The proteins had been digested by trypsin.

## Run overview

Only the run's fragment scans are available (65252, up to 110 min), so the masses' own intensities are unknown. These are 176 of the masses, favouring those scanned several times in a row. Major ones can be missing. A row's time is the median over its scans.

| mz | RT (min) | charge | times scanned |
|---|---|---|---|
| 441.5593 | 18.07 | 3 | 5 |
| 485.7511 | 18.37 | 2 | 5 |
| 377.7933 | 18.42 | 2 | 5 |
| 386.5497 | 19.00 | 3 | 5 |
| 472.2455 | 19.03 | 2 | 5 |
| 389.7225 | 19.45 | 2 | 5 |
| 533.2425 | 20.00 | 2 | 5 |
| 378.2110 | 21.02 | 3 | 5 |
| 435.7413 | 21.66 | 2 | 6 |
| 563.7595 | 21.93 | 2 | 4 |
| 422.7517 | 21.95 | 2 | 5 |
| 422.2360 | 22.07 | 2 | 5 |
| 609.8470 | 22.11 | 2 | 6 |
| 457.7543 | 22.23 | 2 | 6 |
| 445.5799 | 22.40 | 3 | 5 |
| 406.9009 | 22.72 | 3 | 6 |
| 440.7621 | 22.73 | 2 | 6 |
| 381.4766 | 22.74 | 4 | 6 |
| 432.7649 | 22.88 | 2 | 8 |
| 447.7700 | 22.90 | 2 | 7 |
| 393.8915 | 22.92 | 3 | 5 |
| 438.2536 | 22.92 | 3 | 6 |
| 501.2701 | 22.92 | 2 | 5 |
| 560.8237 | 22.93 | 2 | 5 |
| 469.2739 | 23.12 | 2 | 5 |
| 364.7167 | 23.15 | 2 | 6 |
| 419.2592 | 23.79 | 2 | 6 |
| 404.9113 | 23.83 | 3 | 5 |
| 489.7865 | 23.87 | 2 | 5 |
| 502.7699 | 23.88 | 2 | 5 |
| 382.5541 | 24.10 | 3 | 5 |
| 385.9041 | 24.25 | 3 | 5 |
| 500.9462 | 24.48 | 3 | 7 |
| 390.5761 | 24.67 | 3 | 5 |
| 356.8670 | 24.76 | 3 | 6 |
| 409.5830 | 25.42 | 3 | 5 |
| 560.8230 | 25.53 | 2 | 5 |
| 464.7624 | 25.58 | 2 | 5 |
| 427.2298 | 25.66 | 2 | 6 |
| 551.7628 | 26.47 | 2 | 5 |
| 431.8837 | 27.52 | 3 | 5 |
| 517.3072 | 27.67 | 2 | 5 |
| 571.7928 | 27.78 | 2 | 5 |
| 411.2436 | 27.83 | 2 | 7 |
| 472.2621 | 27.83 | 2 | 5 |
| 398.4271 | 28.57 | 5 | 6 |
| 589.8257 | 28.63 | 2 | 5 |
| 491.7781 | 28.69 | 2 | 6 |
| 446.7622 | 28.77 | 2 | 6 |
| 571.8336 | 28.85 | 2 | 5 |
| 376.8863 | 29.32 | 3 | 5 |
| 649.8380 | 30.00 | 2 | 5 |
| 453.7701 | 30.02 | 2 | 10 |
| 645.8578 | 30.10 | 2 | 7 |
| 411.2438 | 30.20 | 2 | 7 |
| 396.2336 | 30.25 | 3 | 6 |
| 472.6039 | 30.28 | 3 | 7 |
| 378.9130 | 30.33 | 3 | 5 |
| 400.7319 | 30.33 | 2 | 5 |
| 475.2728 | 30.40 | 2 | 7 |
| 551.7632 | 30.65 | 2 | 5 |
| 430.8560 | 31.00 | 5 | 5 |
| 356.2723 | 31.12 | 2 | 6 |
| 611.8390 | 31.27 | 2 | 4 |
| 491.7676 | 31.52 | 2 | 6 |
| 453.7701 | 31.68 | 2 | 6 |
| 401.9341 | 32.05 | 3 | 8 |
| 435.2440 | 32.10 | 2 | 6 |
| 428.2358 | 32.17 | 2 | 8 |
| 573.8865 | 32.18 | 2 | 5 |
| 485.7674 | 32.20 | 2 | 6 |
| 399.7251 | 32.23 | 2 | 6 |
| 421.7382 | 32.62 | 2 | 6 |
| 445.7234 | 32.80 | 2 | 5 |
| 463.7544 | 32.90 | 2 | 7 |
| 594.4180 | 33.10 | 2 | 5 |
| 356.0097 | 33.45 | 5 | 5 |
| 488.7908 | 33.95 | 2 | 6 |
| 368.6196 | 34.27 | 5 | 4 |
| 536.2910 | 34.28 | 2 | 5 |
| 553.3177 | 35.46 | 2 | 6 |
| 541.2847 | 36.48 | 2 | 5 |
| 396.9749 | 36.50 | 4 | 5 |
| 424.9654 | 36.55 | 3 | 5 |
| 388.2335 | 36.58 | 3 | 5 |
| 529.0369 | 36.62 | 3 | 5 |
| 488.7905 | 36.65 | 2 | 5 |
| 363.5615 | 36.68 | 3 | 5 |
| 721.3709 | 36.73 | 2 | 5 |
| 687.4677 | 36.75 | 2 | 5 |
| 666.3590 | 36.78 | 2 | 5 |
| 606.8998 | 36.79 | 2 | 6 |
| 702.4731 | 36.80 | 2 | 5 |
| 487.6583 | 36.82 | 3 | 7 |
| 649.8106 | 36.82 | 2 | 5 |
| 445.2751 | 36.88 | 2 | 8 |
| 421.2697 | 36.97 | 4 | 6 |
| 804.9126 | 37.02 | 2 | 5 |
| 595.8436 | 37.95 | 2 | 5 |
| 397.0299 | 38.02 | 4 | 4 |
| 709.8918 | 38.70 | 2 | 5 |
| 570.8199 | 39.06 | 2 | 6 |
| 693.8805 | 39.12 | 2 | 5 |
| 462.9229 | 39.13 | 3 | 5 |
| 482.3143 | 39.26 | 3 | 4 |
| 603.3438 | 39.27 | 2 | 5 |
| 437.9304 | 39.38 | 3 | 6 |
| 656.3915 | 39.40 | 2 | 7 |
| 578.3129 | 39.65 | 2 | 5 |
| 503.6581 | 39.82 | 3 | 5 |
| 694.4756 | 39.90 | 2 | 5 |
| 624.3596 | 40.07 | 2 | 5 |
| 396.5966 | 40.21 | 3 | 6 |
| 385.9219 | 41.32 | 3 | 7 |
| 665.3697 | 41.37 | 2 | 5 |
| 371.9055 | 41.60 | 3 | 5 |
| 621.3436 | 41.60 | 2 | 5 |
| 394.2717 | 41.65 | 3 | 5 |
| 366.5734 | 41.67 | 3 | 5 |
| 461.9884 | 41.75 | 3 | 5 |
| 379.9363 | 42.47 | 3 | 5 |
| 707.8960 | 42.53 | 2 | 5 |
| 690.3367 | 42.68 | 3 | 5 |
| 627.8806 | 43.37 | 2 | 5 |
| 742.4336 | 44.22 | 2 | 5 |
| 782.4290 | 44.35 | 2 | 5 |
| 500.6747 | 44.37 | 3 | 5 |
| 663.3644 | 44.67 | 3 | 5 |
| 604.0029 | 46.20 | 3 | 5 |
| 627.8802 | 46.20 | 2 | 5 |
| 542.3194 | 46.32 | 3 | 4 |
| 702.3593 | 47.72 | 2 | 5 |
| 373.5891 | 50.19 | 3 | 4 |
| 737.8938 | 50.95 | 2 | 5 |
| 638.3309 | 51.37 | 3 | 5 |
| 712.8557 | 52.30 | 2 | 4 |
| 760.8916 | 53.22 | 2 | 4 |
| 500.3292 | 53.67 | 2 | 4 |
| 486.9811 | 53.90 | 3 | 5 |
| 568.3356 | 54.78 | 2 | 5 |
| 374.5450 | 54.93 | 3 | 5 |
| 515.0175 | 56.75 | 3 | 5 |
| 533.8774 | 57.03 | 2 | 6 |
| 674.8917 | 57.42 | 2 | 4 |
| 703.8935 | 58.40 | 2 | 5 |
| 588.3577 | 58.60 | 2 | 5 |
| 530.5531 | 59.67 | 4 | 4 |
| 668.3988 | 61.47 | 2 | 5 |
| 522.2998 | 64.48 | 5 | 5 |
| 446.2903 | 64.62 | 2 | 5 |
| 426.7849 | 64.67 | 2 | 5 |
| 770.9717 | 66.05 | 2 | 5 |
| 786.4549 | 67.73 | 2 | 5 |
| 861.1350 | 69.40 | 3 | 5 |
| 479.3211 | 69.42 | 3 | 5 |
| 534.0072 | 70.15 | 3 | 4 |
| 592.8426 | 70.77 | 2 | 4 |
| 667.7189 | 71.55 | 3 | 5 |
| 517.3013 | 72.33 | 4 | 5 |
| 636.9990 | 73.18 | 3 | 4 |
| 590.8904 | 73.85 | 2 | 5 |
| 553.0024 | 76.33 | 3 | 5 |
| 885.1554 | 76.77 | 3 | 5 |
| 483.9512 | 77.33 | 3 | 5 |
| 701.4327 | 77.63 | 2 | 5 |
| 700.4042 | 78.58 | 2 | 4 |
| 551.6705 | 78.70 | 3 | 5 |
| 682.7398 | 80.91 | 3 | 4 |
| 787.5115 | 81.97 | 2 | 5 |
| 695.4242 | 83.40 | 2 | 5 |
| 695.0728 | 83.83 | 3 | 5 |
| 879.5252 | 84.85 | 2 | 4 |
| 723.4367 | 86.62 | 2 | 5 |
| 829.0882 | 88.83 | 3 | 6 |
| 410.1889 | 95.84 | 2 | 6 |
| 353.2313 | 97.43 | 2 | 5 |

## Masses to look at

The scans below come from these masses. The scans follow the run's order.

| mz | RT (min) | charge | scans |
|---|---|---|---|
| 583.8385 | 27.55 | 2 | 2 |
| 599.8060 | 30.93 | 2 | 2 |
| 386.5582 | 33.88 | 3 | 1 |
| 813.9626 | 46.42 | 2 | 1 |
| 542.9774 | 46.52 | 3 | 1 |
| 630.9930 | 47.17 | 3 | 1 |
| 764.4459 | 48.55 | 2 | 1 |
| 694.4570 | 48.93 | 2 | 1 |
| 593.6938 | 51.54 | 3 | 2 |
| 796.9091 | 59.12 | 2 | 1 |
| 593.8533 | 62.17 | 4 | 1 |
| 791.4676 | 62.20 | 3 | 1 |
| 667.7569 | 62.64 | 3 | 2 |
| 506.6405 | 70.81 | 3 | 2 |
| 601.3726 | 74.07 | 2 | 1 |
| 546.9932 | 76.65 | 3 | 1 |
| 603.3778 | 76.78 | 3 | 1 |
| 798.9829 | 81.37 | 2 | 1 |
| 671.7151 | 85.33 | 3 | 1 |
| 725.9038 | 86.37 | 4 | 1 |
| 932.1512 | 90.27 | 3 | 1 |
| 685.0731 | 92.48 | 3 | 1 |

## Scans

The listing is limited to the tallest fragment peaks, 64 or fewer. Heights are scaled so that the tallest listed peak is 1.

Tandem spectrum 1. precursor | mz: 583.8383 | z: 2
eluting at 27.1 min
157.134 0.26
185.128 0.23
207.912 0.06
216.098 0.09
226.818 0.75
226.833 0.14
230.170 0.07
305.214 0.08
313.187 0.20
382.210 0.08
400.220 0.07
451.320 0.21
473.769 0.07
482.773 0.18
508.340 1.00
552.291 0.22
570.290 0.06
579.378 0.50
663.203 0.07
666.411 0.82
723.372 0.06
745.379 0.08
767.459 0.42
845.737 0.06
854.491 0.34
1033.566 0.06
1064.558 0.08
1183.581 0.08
Putative peptide: AIQSTSAGK(tmtpro)
P(correct): 0.99
Peaks accounted for:
157.134 a2
185.128 b2
216.098 int QS
305.214 cleaved tag
313.187 b3
382.210 b4-H2O
400.220 b4
451.320 y1
482.773 y7-H2O^2+
508.340 y2
570.290 b6-H2O
579.378 y3
666.411 y4
767.459 y5
854.491 y6

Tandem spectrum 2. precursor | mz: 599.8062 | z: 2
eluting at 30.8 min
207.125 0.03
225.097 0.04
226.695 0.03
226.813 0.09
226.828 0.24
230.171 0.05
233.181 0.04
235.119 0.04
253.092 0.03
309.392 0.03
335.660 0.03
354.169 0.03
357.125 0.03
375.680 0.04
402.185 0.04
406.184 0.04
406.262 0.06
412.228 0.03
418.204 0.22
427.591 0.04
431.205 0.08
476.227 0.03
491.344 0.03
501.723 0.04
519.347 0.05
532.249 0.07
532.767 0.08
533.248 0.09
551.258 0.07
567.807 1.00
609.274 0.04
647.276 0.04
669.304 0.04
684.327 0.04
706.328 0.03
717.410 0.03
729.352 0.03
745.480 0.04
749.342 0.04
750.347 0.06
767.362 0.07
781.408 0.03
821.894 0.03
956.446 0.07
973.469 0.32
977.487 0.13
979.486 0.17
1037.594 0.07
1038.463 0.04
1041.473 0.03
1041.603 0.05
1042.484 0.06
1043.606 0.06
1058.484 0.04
Putative peptide: (tmtpro)-TLM(ox)DNER
P(correct): 0.90
Peaks accounted for:
406.262 b1
418.204 y3
491.344 a2
519.347 b2
567.807 precursor-CH4SO^2+
717.410 b4-CH4SO
729.352 y6-CH4SO
781.408 b4

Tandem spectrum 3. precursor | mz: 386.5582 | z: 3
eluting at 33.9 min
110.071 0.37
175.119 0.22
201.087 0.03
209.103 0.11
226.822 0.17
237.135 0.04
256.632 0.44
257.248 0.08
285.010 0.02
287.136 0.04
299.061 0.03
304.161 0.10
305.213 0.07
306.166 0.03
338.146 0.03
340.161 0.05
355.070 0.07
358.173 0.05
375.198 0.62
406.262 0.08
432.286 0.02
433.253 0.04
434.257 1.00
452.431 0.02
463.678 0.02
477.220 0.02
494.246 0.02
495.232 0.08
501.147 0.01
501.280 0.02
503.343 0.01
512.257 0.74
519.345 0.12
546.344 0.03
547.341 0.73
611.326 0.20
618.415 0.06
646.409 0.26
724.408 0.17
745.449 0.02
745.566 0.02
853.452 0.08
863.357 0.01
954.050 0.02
Putative peptide: (tmtpro)-ELVHAER
P(correct): 0.99
Peaks accounted for:
110.071 immonium H
175.119 y1
201.087 int AE
209.103 int HA
237.135 int VH
256.632 y4^2+
287.136 y2-NH3
304.161 y2
305.213 cleaved tag
306.166 y5^2+
338.146 int HAE
358.173 y3-NH3
375.198 y3
406.262 a1
434.257 b1
494.246 y4-H2O
495.232 y4-NH3
512.257 y4
519.345 a2
547.341 b2
611.326 y5
618.415 a3
646.409 b3
724.408 y6

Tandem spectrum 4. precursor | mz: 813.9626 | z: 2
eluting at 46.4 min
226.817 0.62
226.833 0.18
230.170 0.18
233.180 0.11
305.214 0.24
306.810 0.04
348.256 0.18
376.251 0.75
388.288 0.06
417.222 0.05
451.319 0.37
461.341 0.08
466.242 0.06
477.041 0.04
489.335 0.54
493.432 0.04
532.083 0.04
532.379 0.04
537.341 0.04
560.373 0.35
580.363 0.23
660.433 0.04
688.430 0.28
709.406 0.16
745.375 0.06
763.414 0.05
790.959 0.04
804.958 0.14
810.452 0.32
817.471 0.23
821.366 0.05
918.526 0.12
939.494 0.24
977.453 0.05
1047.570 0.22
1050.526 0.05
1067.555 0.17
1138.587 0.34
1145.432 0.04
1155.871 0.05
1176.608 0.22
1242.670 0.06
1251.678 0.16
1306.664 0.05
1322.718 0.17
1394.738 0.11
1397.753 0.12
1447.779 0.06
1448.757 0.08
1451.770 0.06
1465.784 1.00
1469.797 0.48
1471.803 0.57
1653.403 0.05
Putative peptide: (tmtpro)-AIAQETEEK(tmtpro)
P(correct): 0.99
Peaks accounted for:
305.214 cleaved tag
348.256 a1
376.251 b1
451.319 y1
461.341 a2
489.335 b2
532.379 a3
560.373 b3
580.363 y2
660.433 a4
688.430 b4
709.406 y3
804.958 precursor-H2O^2+
810.452 y4
817.471 b5
918.526 b6
939.494 y5
1047.570 b7
1050.526 y6-NH3
1067.555 y6
1138.587 y7
1176.608 b8
1251.678 y8

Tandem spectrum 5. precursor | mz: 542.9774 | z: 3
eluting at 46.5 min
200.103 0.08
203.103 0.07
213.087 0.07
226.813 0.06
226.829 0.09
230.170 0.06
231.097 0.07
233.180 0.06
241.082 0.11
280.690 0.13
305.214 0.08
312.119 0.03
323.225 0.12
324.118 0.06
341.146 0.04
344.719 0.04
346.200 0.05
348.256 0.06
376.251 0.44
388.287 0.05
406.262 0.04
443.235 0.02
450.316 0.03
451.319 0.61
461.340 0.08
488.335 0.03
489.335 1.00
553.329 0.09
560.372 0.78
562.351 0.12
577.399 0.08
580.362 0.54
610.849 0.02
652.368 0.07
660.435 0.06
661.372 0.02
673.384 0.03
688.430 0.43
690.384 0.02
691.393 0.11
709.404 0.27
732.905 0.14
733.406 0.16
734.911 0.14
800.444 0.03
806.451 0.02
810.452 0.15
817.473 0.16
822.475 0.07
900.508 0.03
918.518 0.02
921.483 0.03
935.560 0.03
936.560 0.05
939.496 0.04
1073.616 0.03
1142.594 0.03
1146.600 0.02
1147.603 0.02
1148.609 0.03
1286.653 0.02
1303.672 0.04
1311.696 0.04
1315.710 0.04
The same neutral mass as scan 4, at another charge and at about the same time. Recurring here: scan 4's b4, b5, b6, y1, y2, y3, y4 and y5.
Putative peptide: (tmtpro)-AIAQETEEK(tmtpro)
P(correct): 0.99
Peaks accounted for:
200.103 int AQ
203.103 int ET-CO
213.087 int ET-H2O
231.097 int ET
305.214 cleaved tag
346.200 y3-H2O^2+
348.256 a1
376.251 b1
451.319 y1
461.340 a2
489.335 b2
560.372 b3
562.351 y2-H2O
580.362 y2
660.435 a4
688.430 b4
691.393 y3-H2O
709.404 y3
800.444 b5-NH3
810.452 y4
817.473 b5
900.508 b6-H2O
918.518 b6
921.483 y5-H2O
939.496 y5

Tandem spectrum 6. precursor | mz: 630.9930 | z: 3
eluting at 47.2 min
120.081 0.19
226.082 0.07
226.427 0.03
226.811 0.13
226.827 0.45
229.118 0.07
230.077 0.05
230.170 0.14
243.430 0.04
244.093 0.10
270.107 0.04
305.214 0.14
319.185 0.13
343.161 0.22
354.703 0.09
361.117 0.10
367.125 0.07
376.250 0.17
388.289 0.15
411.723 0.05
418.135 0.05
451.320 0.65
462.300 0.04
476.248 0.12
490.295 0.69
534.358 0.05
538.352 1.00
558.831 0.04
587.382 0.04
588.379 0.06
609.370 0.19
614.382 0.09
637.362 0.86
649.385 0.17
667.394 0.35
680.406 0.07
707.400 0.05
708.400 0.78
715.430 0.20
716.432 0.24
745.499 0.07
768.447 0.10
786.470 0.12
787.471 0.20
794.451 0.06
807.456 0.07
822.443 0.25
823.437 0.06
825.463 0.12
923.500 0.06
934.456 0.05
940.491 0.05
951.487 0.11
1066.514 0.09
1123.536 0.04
Putative peptide: (tmtpro)-ANFANEDGTESK(tmtpro)
P(correct): 0.99
Peaks accounted for:
120.081 immonium F
226.082 int NE-H2O
244.093 int NE
305.214 cleaved tag
376.250 b1
451.320 y1
462.300 a2
490.295 b2
538.352 y2
609.370 a3
637.362 b3
649.385 y3-H2O
667.394 y3
680.406 a4
708.400 b4
768.447 y4
794.451 a5
807.456 y5-H2O
822.443 b5
825.463 y5
934.456 b6-NH3
940.491 y6
951.487 b6
1066.514 b7
1123.536 b8

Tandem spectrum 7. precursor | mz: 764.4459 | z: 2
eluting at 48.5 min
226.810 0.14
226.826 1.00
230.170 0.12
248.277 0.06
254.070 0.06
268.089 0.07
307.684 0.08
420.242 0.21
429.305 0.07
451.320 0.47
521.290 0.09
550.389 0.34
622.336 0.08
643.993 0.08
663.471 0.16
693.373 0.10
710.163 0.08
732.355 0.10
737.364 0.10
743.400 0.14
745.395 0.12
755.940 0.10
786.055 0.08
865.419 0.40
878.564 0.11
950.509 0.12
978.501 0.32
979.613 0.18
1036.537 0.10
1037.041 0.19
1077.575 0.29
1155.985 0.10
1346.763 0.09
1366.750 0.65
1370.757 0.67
Putative peptide: no reliable match

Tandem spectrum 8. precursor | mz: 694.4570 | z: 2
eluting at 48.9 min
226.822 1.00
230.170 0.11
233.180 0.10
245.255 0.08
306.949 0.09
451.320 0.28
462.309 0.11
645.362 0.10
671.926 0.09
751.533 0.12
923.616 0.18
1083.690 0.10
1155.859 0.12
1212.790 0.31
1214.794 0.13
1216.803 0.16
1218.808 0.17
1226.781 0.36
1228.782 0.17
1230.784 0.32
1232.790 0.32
Putative peptide: none found

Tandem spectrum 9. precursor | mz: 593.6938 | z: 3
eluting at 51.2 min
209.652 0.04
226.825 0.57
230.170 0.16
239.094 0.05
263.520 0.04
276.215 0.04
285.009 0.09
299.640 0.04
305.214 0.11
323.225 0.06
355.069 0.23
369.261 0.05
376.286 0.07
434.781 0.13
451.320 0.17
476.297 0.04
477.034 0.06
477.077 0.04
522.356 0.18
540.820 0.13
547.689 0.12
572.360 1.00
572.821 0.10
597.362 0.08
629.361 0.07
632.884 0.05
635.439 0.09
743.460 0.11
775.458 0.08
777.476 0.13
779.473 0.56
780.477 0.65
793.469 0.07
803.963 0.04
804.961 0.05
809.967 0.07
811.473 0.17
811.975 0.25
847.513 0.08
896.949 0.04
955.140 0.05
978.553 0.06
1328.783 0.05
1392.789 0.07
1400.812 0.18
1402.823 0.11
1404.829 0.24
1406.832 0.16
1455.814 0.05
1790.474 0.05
Putative peptide: (tmtpro)-K(tmtpro)MM(ox)EIAK(tmtpro)
P(correct): 0.85
Other candidates: another sequence or form, 0.15
Peaks accounted for:
305.214 cleaved tag
369.261 b1^2+
434.781 b2^2+
451.320 y1
522.356 y2
572.360 precursor-CH4SO^3+
572.821 b4^2+
629.361 b5^2+
635.439 y3
978.553 y6-CH4SO

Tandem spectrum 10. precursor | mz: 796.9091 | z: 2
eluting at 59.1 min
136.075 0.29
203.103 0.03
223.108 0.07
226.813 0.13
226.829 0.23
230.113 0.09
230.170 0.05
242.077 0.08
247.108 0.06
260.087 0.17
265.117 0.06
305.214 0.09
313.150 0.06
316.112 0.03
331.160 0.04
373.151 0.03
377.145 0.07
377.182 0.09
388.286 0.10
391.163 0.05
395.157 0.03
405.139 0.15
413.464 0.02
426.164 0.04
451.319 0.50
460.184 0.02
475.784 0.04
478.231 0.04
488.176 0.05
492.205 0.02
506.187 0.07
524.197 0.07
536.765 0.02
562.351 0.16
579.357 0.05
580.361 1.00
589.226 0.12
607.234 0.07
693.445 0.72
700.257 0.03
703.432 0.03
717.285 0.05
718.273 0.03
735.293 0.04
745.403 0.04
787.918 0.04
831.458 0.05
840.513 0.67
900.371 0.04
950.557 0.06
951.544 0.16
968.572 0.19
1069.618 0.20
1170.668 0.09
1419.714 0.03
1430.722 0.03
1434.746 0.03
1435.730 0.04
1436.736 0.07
Putative peptide: DGSYTTQFIEK(tmtpro)
P(correct): 0.99
Peaks accounted for:
136.075 immonium Y
203.103 int TT
230.113 int TQ
242.077 b3-H2O
247.108 int YT-H2O
260.087 b3
265.117 int YT
305.214 cleaved tag
313.150 int TTQ-H2O
331.160 int TTQ
377.182 int TQF
405.139 b4-H2O
451.319 y1
475.784 y5-H2O^2+
478.231 int TTQF
506.187 b5-H2O
524.197 b5
562.351 y2-H2O
580.361 y2
607.234 b6-H2O
693.445 y3
735.293 b7-H2O
840.513 y4
900.371 b8
950.557 y5-H2O
951.544 y5-NH3
968.572 y5
1069.618 y6
1170.668 y7

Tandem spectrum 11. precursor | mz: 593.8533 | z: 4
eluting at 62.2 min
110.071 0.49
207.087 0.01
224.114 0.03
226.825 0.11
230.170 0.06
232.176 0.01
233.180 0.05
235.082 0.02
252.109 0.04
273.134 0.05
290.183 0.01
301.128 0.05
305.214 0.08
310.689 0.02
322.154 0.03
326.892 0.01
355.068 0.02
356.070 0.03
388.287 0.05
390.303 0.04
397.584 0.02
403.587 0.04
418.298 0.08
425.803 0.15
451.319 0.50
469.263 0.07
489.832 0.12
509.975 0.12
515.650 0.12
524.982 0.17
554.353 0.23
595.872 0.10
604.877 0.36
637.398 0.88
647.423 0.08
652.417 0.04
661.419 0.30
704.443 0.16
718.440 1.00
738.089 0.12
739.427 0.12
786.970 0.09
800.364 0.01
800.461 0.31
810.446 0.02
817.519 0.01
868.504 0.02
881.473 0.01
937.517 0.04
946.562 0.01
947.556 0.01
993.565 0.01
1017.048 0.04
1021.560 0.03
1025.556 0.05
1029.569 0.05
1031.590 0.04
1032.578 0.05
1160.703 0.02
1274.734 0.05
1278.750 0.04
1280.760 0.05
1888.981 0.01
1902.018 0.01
Putative peptide: (tmtpro)-IK(tmtpro)QETLNHYWK(tmtpro)
P(correct): 0.99
Peaks accounted for:
110.071 immonium H
224.114 int NH-CO
252.109 int NH
273.134 int HY-CO
301.128 int HY
305.214 cleaved tag
310.689 y2-NH3^2+
390.303 a1
418.298 b1
425.803 b2^2+
451.319 y1
469.263 y4^2+
489.832 b3^2+
524.982 b8^3+
554.353 b4^2+
595.872 b5-H2O^2+
604.877 b5^2+
637.398 y2
652.417 b6-H2O^2+
661.419 b6^2+
718.440 b7^2+
786.970 b8^2+
800.461 y3
868.504 b9^2+
937.517 y4

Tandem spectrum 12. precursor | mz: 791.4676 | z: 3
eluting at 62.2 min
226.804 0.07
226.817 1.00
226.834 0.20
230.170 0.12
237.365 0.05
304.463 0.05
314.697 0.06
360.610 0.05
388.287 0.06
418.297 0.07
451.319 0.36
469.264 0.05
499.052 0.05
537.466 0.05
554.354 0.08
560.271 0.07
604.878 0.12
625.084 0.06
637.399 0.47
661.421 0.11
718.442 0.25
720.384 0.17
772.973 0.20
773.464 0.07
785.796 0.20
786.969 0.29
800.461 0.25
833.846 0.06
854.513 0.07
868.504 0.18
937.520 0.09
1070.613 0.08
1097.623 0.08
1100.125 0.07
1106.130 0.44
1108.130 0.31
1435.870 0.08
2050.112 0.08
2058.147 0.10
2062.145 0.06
The same neutral mass as scan 11, in a different charge state and at about the same time. Recurring here: that scan's b7^2+, b8^2+, b9^2+, y1, y2, y3, y4 and y4^2+.
Putative peptide: (tmtpro)-IK(tmtpro)QETLNHYWK(tmtpro)
P(correct): 0.99
Peaks accounted for:
418.297 b1
451.319 y1
469.264 y4^2+
554.354 b4^2+
604.878 b5^2+
637.399 y2
661.421 b6^2+
718.442 b7^2+
785.796 precursor-NH3^3+
786.969 b8^2+
800.461 y3
868.504 b9^2+
937.520 y4
1435.870 b7

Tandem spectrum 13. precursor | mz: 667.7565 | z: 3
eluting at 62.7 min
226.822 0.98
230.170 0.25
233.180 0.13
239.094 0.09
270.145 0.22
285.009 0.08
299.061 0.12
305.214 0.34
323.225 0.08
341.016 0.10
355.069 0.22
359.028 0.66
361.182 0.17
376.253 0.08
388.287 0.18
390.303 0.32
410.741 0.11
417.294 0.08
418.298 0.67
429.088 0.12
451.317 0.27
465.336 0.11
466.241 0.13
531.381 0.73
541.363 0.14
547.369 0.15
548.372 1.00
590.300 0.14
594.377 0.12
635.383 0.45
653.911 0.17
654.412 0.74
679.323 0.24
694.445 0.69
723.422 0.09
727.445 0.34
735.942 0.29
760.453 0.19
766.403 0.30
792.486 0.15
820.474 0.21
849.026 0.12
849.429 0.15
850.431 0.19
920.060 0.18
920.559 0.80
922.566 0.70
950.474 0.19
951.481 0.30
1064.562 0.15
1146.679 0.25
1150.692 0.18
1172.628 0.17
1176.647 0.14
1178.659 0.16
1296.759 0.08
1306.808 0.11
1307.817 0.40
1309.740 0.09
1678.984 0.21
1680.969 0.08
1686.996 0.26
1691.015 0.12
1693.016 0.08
Putative peptide: (tmtpro)-ILYPETK(tmtpro)PK(tmtpro)
P(correct): 0.99
Peaks accounted for:
305.214 cleaved tag
390.303 a1
418.298 b1
451.317 y1
531.381 b2
541.363 y4^2+
548.372 y2
654.412 y6^2+
694.445 b3
727.445 b7^2+
735.942 y7^2+
760.453 int PETK(tmtpro)
792.486 y8^2+
1307.817 y6

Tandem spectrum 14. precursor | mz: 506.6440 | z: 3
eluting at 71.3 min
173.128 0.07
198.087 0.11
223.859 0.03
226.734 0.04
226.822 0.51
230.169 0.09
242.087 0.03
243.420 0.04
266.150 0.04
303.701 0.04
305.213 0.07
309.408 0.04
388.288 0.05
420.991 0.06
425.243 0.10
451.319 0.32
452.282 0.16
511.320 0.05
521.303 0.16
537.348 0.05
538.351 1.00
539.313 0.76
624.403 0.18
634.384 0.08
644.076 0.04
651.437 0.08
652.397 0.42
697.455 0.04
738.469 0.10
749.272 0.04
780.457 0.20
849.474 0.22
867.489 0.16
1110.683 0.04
Putative peptide: (tmtpro)-FSIQSISK(tmtpro)
P(correct): 0.99
Peaks accounted for:
305.213 cleaved tag
451.319 y1
452.282 b1
511.320 a2
521.303 b2-H2O
538.351 y2
539.313 b2
624.403 a3
634.384 b3-H2O
651.437 y3
652.397 b3
738.469 y4
780.457 b4
849.474 b5-H2O
867.489 b5

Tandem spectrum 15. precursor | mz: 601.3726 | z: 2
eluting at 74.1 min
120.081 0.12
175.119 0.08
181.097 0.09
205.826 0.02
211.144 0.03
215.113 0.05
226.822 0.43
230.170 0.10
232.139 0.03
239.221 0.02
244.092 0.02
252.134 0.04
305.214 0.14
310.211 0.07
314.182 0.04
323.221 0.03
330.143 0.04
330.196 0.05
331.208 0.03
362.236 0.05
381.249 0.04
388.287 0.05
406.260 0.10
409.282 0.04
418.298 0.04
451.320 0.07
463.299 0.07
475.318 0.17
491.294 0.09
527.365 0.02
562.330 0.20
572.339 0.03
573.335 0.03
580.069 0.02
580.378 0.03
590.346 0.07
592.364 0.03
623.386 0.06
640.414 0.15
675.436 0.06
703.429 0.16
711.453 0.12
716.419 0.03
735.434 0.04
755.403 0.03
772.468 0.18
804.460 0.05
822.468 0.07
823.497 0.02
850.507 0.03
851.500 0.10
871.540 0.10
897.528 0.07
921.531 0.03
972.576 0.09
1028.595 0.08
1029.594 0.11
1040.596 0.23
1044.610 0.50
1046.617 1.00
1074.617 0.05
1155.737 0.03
Putative peptide: (tmtpro)-WAPLVVGR
P(correct): 0.99
Peaks accounted for:
175.119 y1
215.113 y2-NH3
232.139 y2
305.214 cleaved tag
310.211 int PLV
314.182 y3-NH3
331.208 y3
381.249 int APLV
409.282 int PLVV
463.299 a1
491.294 b1
562.330 b2
592.364 precursor-H2O^2+
623.386 y6-NH3
640.414 y6
711.453 y7
772.468 b4
871.540 b5

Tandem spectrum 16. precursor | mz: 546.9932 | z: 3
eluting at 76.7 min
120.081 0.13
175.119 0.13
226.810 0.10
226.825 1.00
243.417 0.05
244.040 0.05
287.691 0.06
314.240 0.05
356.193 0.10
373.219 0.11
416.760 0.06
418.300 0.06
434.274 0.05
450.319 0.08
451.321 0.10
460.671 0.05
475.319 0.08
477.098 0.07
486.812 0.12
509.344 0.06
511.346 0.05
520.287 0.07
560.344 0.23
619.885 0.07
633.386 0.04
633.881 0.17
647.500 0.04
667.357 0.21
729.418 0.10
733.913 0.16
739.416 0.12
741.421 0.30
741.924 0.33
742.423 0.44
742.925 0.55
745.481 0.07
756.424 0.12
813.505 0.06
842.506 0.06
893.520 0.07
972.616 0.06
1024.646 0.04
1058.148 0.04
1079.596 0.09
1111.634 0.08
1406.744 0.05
Putative peptide: (tmtpro)-VRGELLFFPTR
P(correct): 0.99
Peaks accounted for:
120.081 immonium F
175.119 y1
356.193 y3-NH3
373.219 y3
486.812 b6^2+
520.287 y4
560.344 b7^2+
633.881 b8^2+
667.357 y5
729.418 b4-NH3
842.506 b5-NH3
893.520 y7
972.616 b6
1079.596 y9

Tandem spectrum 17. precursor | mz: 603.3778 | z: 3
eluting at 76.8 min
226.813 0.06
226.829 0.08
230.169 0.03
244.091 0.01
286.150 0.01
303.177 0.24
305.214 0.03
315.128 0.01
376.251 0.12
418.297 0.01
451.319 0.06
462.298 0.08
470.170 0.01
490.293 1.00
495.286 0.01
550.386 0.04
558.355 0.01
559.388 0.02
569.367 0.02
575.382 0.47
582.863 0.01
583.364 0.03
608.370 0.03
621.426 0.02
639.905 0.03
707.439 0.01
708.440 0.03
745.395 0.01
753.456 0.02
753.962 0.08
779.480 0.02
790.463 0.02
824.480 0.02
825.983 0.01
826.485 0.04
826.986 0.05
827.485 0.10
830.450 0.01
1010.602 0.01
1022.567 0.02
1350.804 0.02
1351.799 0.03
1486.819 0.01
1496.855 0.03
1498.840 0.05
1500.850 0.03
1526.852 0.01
Putative peptide: unidentified

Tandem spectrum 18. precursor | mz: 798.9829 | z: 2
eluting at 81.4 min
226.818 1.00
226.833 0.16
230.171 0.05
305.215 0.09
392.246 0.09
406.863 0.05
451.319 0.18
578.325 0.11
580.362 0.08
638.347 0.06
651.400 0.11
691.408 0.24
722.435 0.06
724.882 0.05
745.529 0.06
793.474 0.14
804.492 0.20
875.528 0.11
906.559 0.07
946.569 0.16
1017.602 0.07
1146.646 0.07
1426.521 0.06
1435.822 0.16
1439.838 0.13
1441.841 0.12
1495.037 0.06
Putative peptide: (tmtpro)-SWLLAAAEK(tmtpro)
P(correct): 0.99
Peaks accounted for:
305.215 cleaved tag
392.246 b1
451.319 y1
578.325 b2
580.362 y2
651.400 y3
691.408 b3
722.435 y4
793.474 y5
804.492 b4
875.528 b5
906.559 y6
946.569 b6
1017.602 b7
1146.646 b8

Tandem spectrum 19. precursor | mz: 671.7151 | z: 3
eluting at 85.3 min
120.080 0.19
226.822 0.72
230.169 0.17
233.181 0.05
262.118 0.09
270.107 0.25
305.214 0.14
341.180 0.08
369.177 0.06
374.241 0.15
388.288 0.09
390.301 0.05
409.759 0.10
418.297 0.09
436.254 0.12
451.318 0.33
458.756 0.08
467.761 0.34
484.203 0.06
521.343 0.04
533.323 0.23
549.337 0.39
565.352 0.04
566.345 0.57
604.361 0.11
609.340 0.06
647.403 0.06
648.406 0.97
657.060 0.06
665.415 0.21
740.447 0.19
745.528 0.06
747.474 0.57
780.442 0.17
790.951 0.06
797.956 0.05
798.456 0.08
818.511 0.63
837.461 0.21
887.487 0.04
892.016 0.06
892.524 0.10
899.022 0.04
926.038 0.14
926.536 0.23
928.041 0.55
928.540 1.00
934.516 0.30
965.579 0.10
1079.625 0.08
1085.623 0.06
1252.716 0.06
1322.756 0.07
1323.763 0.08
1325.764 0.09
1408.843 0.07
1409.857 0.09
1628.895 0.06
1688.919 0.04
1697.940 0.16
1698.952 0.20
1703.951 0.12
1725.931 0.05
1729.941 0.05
Putative peptide: (tmtpro)-MLVVAFNPGDVDK(tmtpro)
P(correct): 0.99
Peaks accounted for:
120.080 immonium F
262.118 int FN
270.107 int PGD
305.214 cleaved tag
369.177 int PGDV
436.254 b1
451.318 y1
458.756 y6-H2O^2+
467.761 y6^2+
484.203 int PGDVD
521.343 a2
549.337 b2
566.345 y2
647.403 y3-H2O
648.406 b3
665.415 y3
747.474 b4
780.442 y4
818.511 b5
837.461 y5
934.516 y6
965.579 b6
1079.625 b7

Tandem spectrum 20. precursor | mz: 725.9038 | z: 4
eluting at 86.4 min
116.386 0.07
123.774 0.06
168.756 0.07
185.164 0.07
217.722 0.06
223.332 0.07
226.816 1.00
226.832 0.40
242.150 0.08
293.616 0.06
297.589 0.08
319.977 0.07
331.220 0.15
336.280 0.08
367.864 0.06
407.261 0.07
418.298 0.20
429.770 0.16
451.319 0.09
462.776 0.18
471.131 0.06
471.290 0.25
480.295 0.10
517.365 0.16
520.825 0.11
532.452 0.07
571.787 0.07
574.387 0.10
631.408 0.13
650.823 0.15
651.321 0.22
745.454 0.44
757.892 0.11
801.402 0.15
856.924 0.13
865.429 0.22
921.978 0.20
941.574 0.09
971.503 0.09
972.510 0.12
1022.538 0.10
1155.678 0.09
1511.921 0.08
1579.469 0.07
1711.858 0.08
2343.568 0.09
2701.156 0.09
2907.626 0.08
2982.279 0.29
Putative peptide: (tmtpro)-IVGGNLTVLQSTLGTPWQVDADRR
P(correct): 0.99
Peaks accounted for:
331.220 y2
418.298 b1
517.365 b2
571.787 y9^2+
574.387 b3
631.408 b4
650.823 y11^2+
651.321 y11^2+ M+1
745.454 b5
757.892 y13^2+
801.402 y14^2+
856.924 y15-NH3^2+
865.429 y15^2+
921.978 y16^2+
941.574 b7-H2O
971.503 y17^2+
1711.858 y15-H2O

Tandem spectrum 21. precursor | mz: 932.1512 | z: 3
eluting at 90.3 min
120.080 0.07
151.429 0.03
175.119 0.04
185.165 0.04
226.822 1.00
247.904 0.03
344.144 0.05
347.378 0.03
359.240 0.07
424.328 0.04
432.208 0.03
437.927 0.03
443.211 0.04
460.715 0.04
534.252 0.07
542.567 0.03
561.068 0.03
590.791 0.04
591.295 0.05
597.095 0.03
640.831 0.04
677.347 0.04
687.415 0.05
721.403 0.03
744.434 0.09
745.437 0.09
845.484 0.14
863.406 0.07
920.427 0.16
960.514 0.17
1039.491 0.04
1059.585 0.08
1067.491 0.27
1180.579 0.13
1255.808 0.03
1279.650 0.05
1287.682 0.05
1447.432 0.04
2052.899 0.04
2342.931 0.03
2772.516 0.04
Putative peptide: (tmtpro)-AEGDGEGFIVIDDLVDTGGTAVAIR
P(correct): 0.99
Peaks accounted for:
120.080 immonium F
175.119 y1
344.144 int IDD
359.240 y3
443.211 int VIDD
677.347 b4
687.415 y7
744.434 y8
845.484 y9
863.406 b6
920.427 b7
960.514 y10
1059.585 y11
1067.491 b8
1180.579 b9
1279.650 b10
1287.682 y13

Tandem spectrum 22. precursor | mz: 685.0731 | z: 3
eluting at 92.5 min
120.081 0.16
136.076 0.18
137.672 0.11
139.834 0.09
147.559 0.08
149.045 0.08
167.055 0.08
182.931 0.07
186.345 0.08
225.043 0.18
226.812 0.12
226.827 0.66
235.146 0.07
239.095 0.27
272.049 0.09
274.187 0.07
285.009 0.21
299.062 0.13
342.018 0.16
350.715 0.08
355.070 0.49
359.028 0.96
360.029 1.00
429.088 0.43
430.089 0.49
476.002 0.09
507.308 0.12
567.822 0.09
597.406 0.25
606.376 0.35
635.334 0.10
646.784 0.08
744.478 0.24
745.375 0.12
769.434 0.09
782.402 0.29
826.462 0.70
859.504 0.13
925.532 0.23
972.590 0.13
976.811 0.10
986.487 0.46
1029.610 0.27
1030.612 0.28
Putative peptide: (tmtpro)-TTVYGVVGLDFPILVR
P(correct): 0.99
Peaks accounted for:
120.081 immonium F
136.076 immonium Y
274.187 y2
507.308 b2
597.406 y5
606.376 b3
744.478 y6
769.434 b4
826.462 b5
859.504 y7
925.532 b6
972.590 y8
1029.610 y9
1030.612 y9 M+1

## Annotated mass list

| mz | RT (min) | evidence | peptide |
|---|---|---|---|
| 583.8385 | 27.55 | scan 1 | AIQSTSAGK(tmtpro) |
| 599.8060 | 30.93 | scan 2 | (tmtpro)-TLM(ox)DNER |
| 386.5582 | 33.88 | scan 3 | (tmtpro)-ELVHAER |
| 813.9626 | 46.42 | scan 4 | (tmtpro)-AIAQETEEK(tmtpro) |
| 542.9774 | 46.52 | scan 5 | (tmtpro)-AIAQETEEK(tmtpro) |
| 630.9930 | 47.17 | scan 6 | (tmtpro)-ANFANEDGTESK(tmtpro) |
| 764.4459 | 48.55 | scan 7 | not assigned |
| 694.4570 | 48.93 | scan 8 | not assigned |
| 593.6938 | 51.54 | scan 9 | (tmtpro)-K(tmtpro)MM(ox)EIAK(tmtpro) |
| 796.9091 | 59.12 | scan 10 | DGSYTTQFIEK(tmtpro) |
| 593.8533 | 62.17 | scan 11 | (tmtpro)-IK(tmtpro)QETLNHYWK(tmtpro) |
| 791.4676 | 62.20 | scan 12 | (tmtpro)-IK(tmtpro)QETLNHYWK(tmtpro) |
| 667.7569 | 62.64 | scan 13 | (tmtpro)-ILYPETK(tmtpro)PK(tmtpro) |
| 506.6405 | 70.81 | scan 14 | (tmtpro)-FSIQSISK(tmtpro) |
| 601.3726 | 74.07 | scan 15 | (tmtpro)-WAPLVVGR |
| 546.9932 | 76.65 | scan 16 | (tmtpro)-VRGELLFFPTR |
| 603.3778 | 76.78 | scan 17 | not assigned |
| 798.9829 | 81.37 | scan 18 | (tmtpro)-SWLLAAAEK(tmtpro) |
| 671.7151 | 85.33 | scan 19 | (tmtpro)-MLVVAFNPGDVDK(tmtpro) |
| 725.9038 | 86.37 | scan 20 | (tmtpro)-IVGGNLTVLQSTLGTPWQVDADRR |
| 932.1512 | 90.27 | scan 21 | (tmtpro)-AEGDGEGFIVIDDLVDTGGTAVAIR |
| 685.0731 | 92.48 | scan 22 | (tmtpro)-TTVYGVVGLDFPILVR |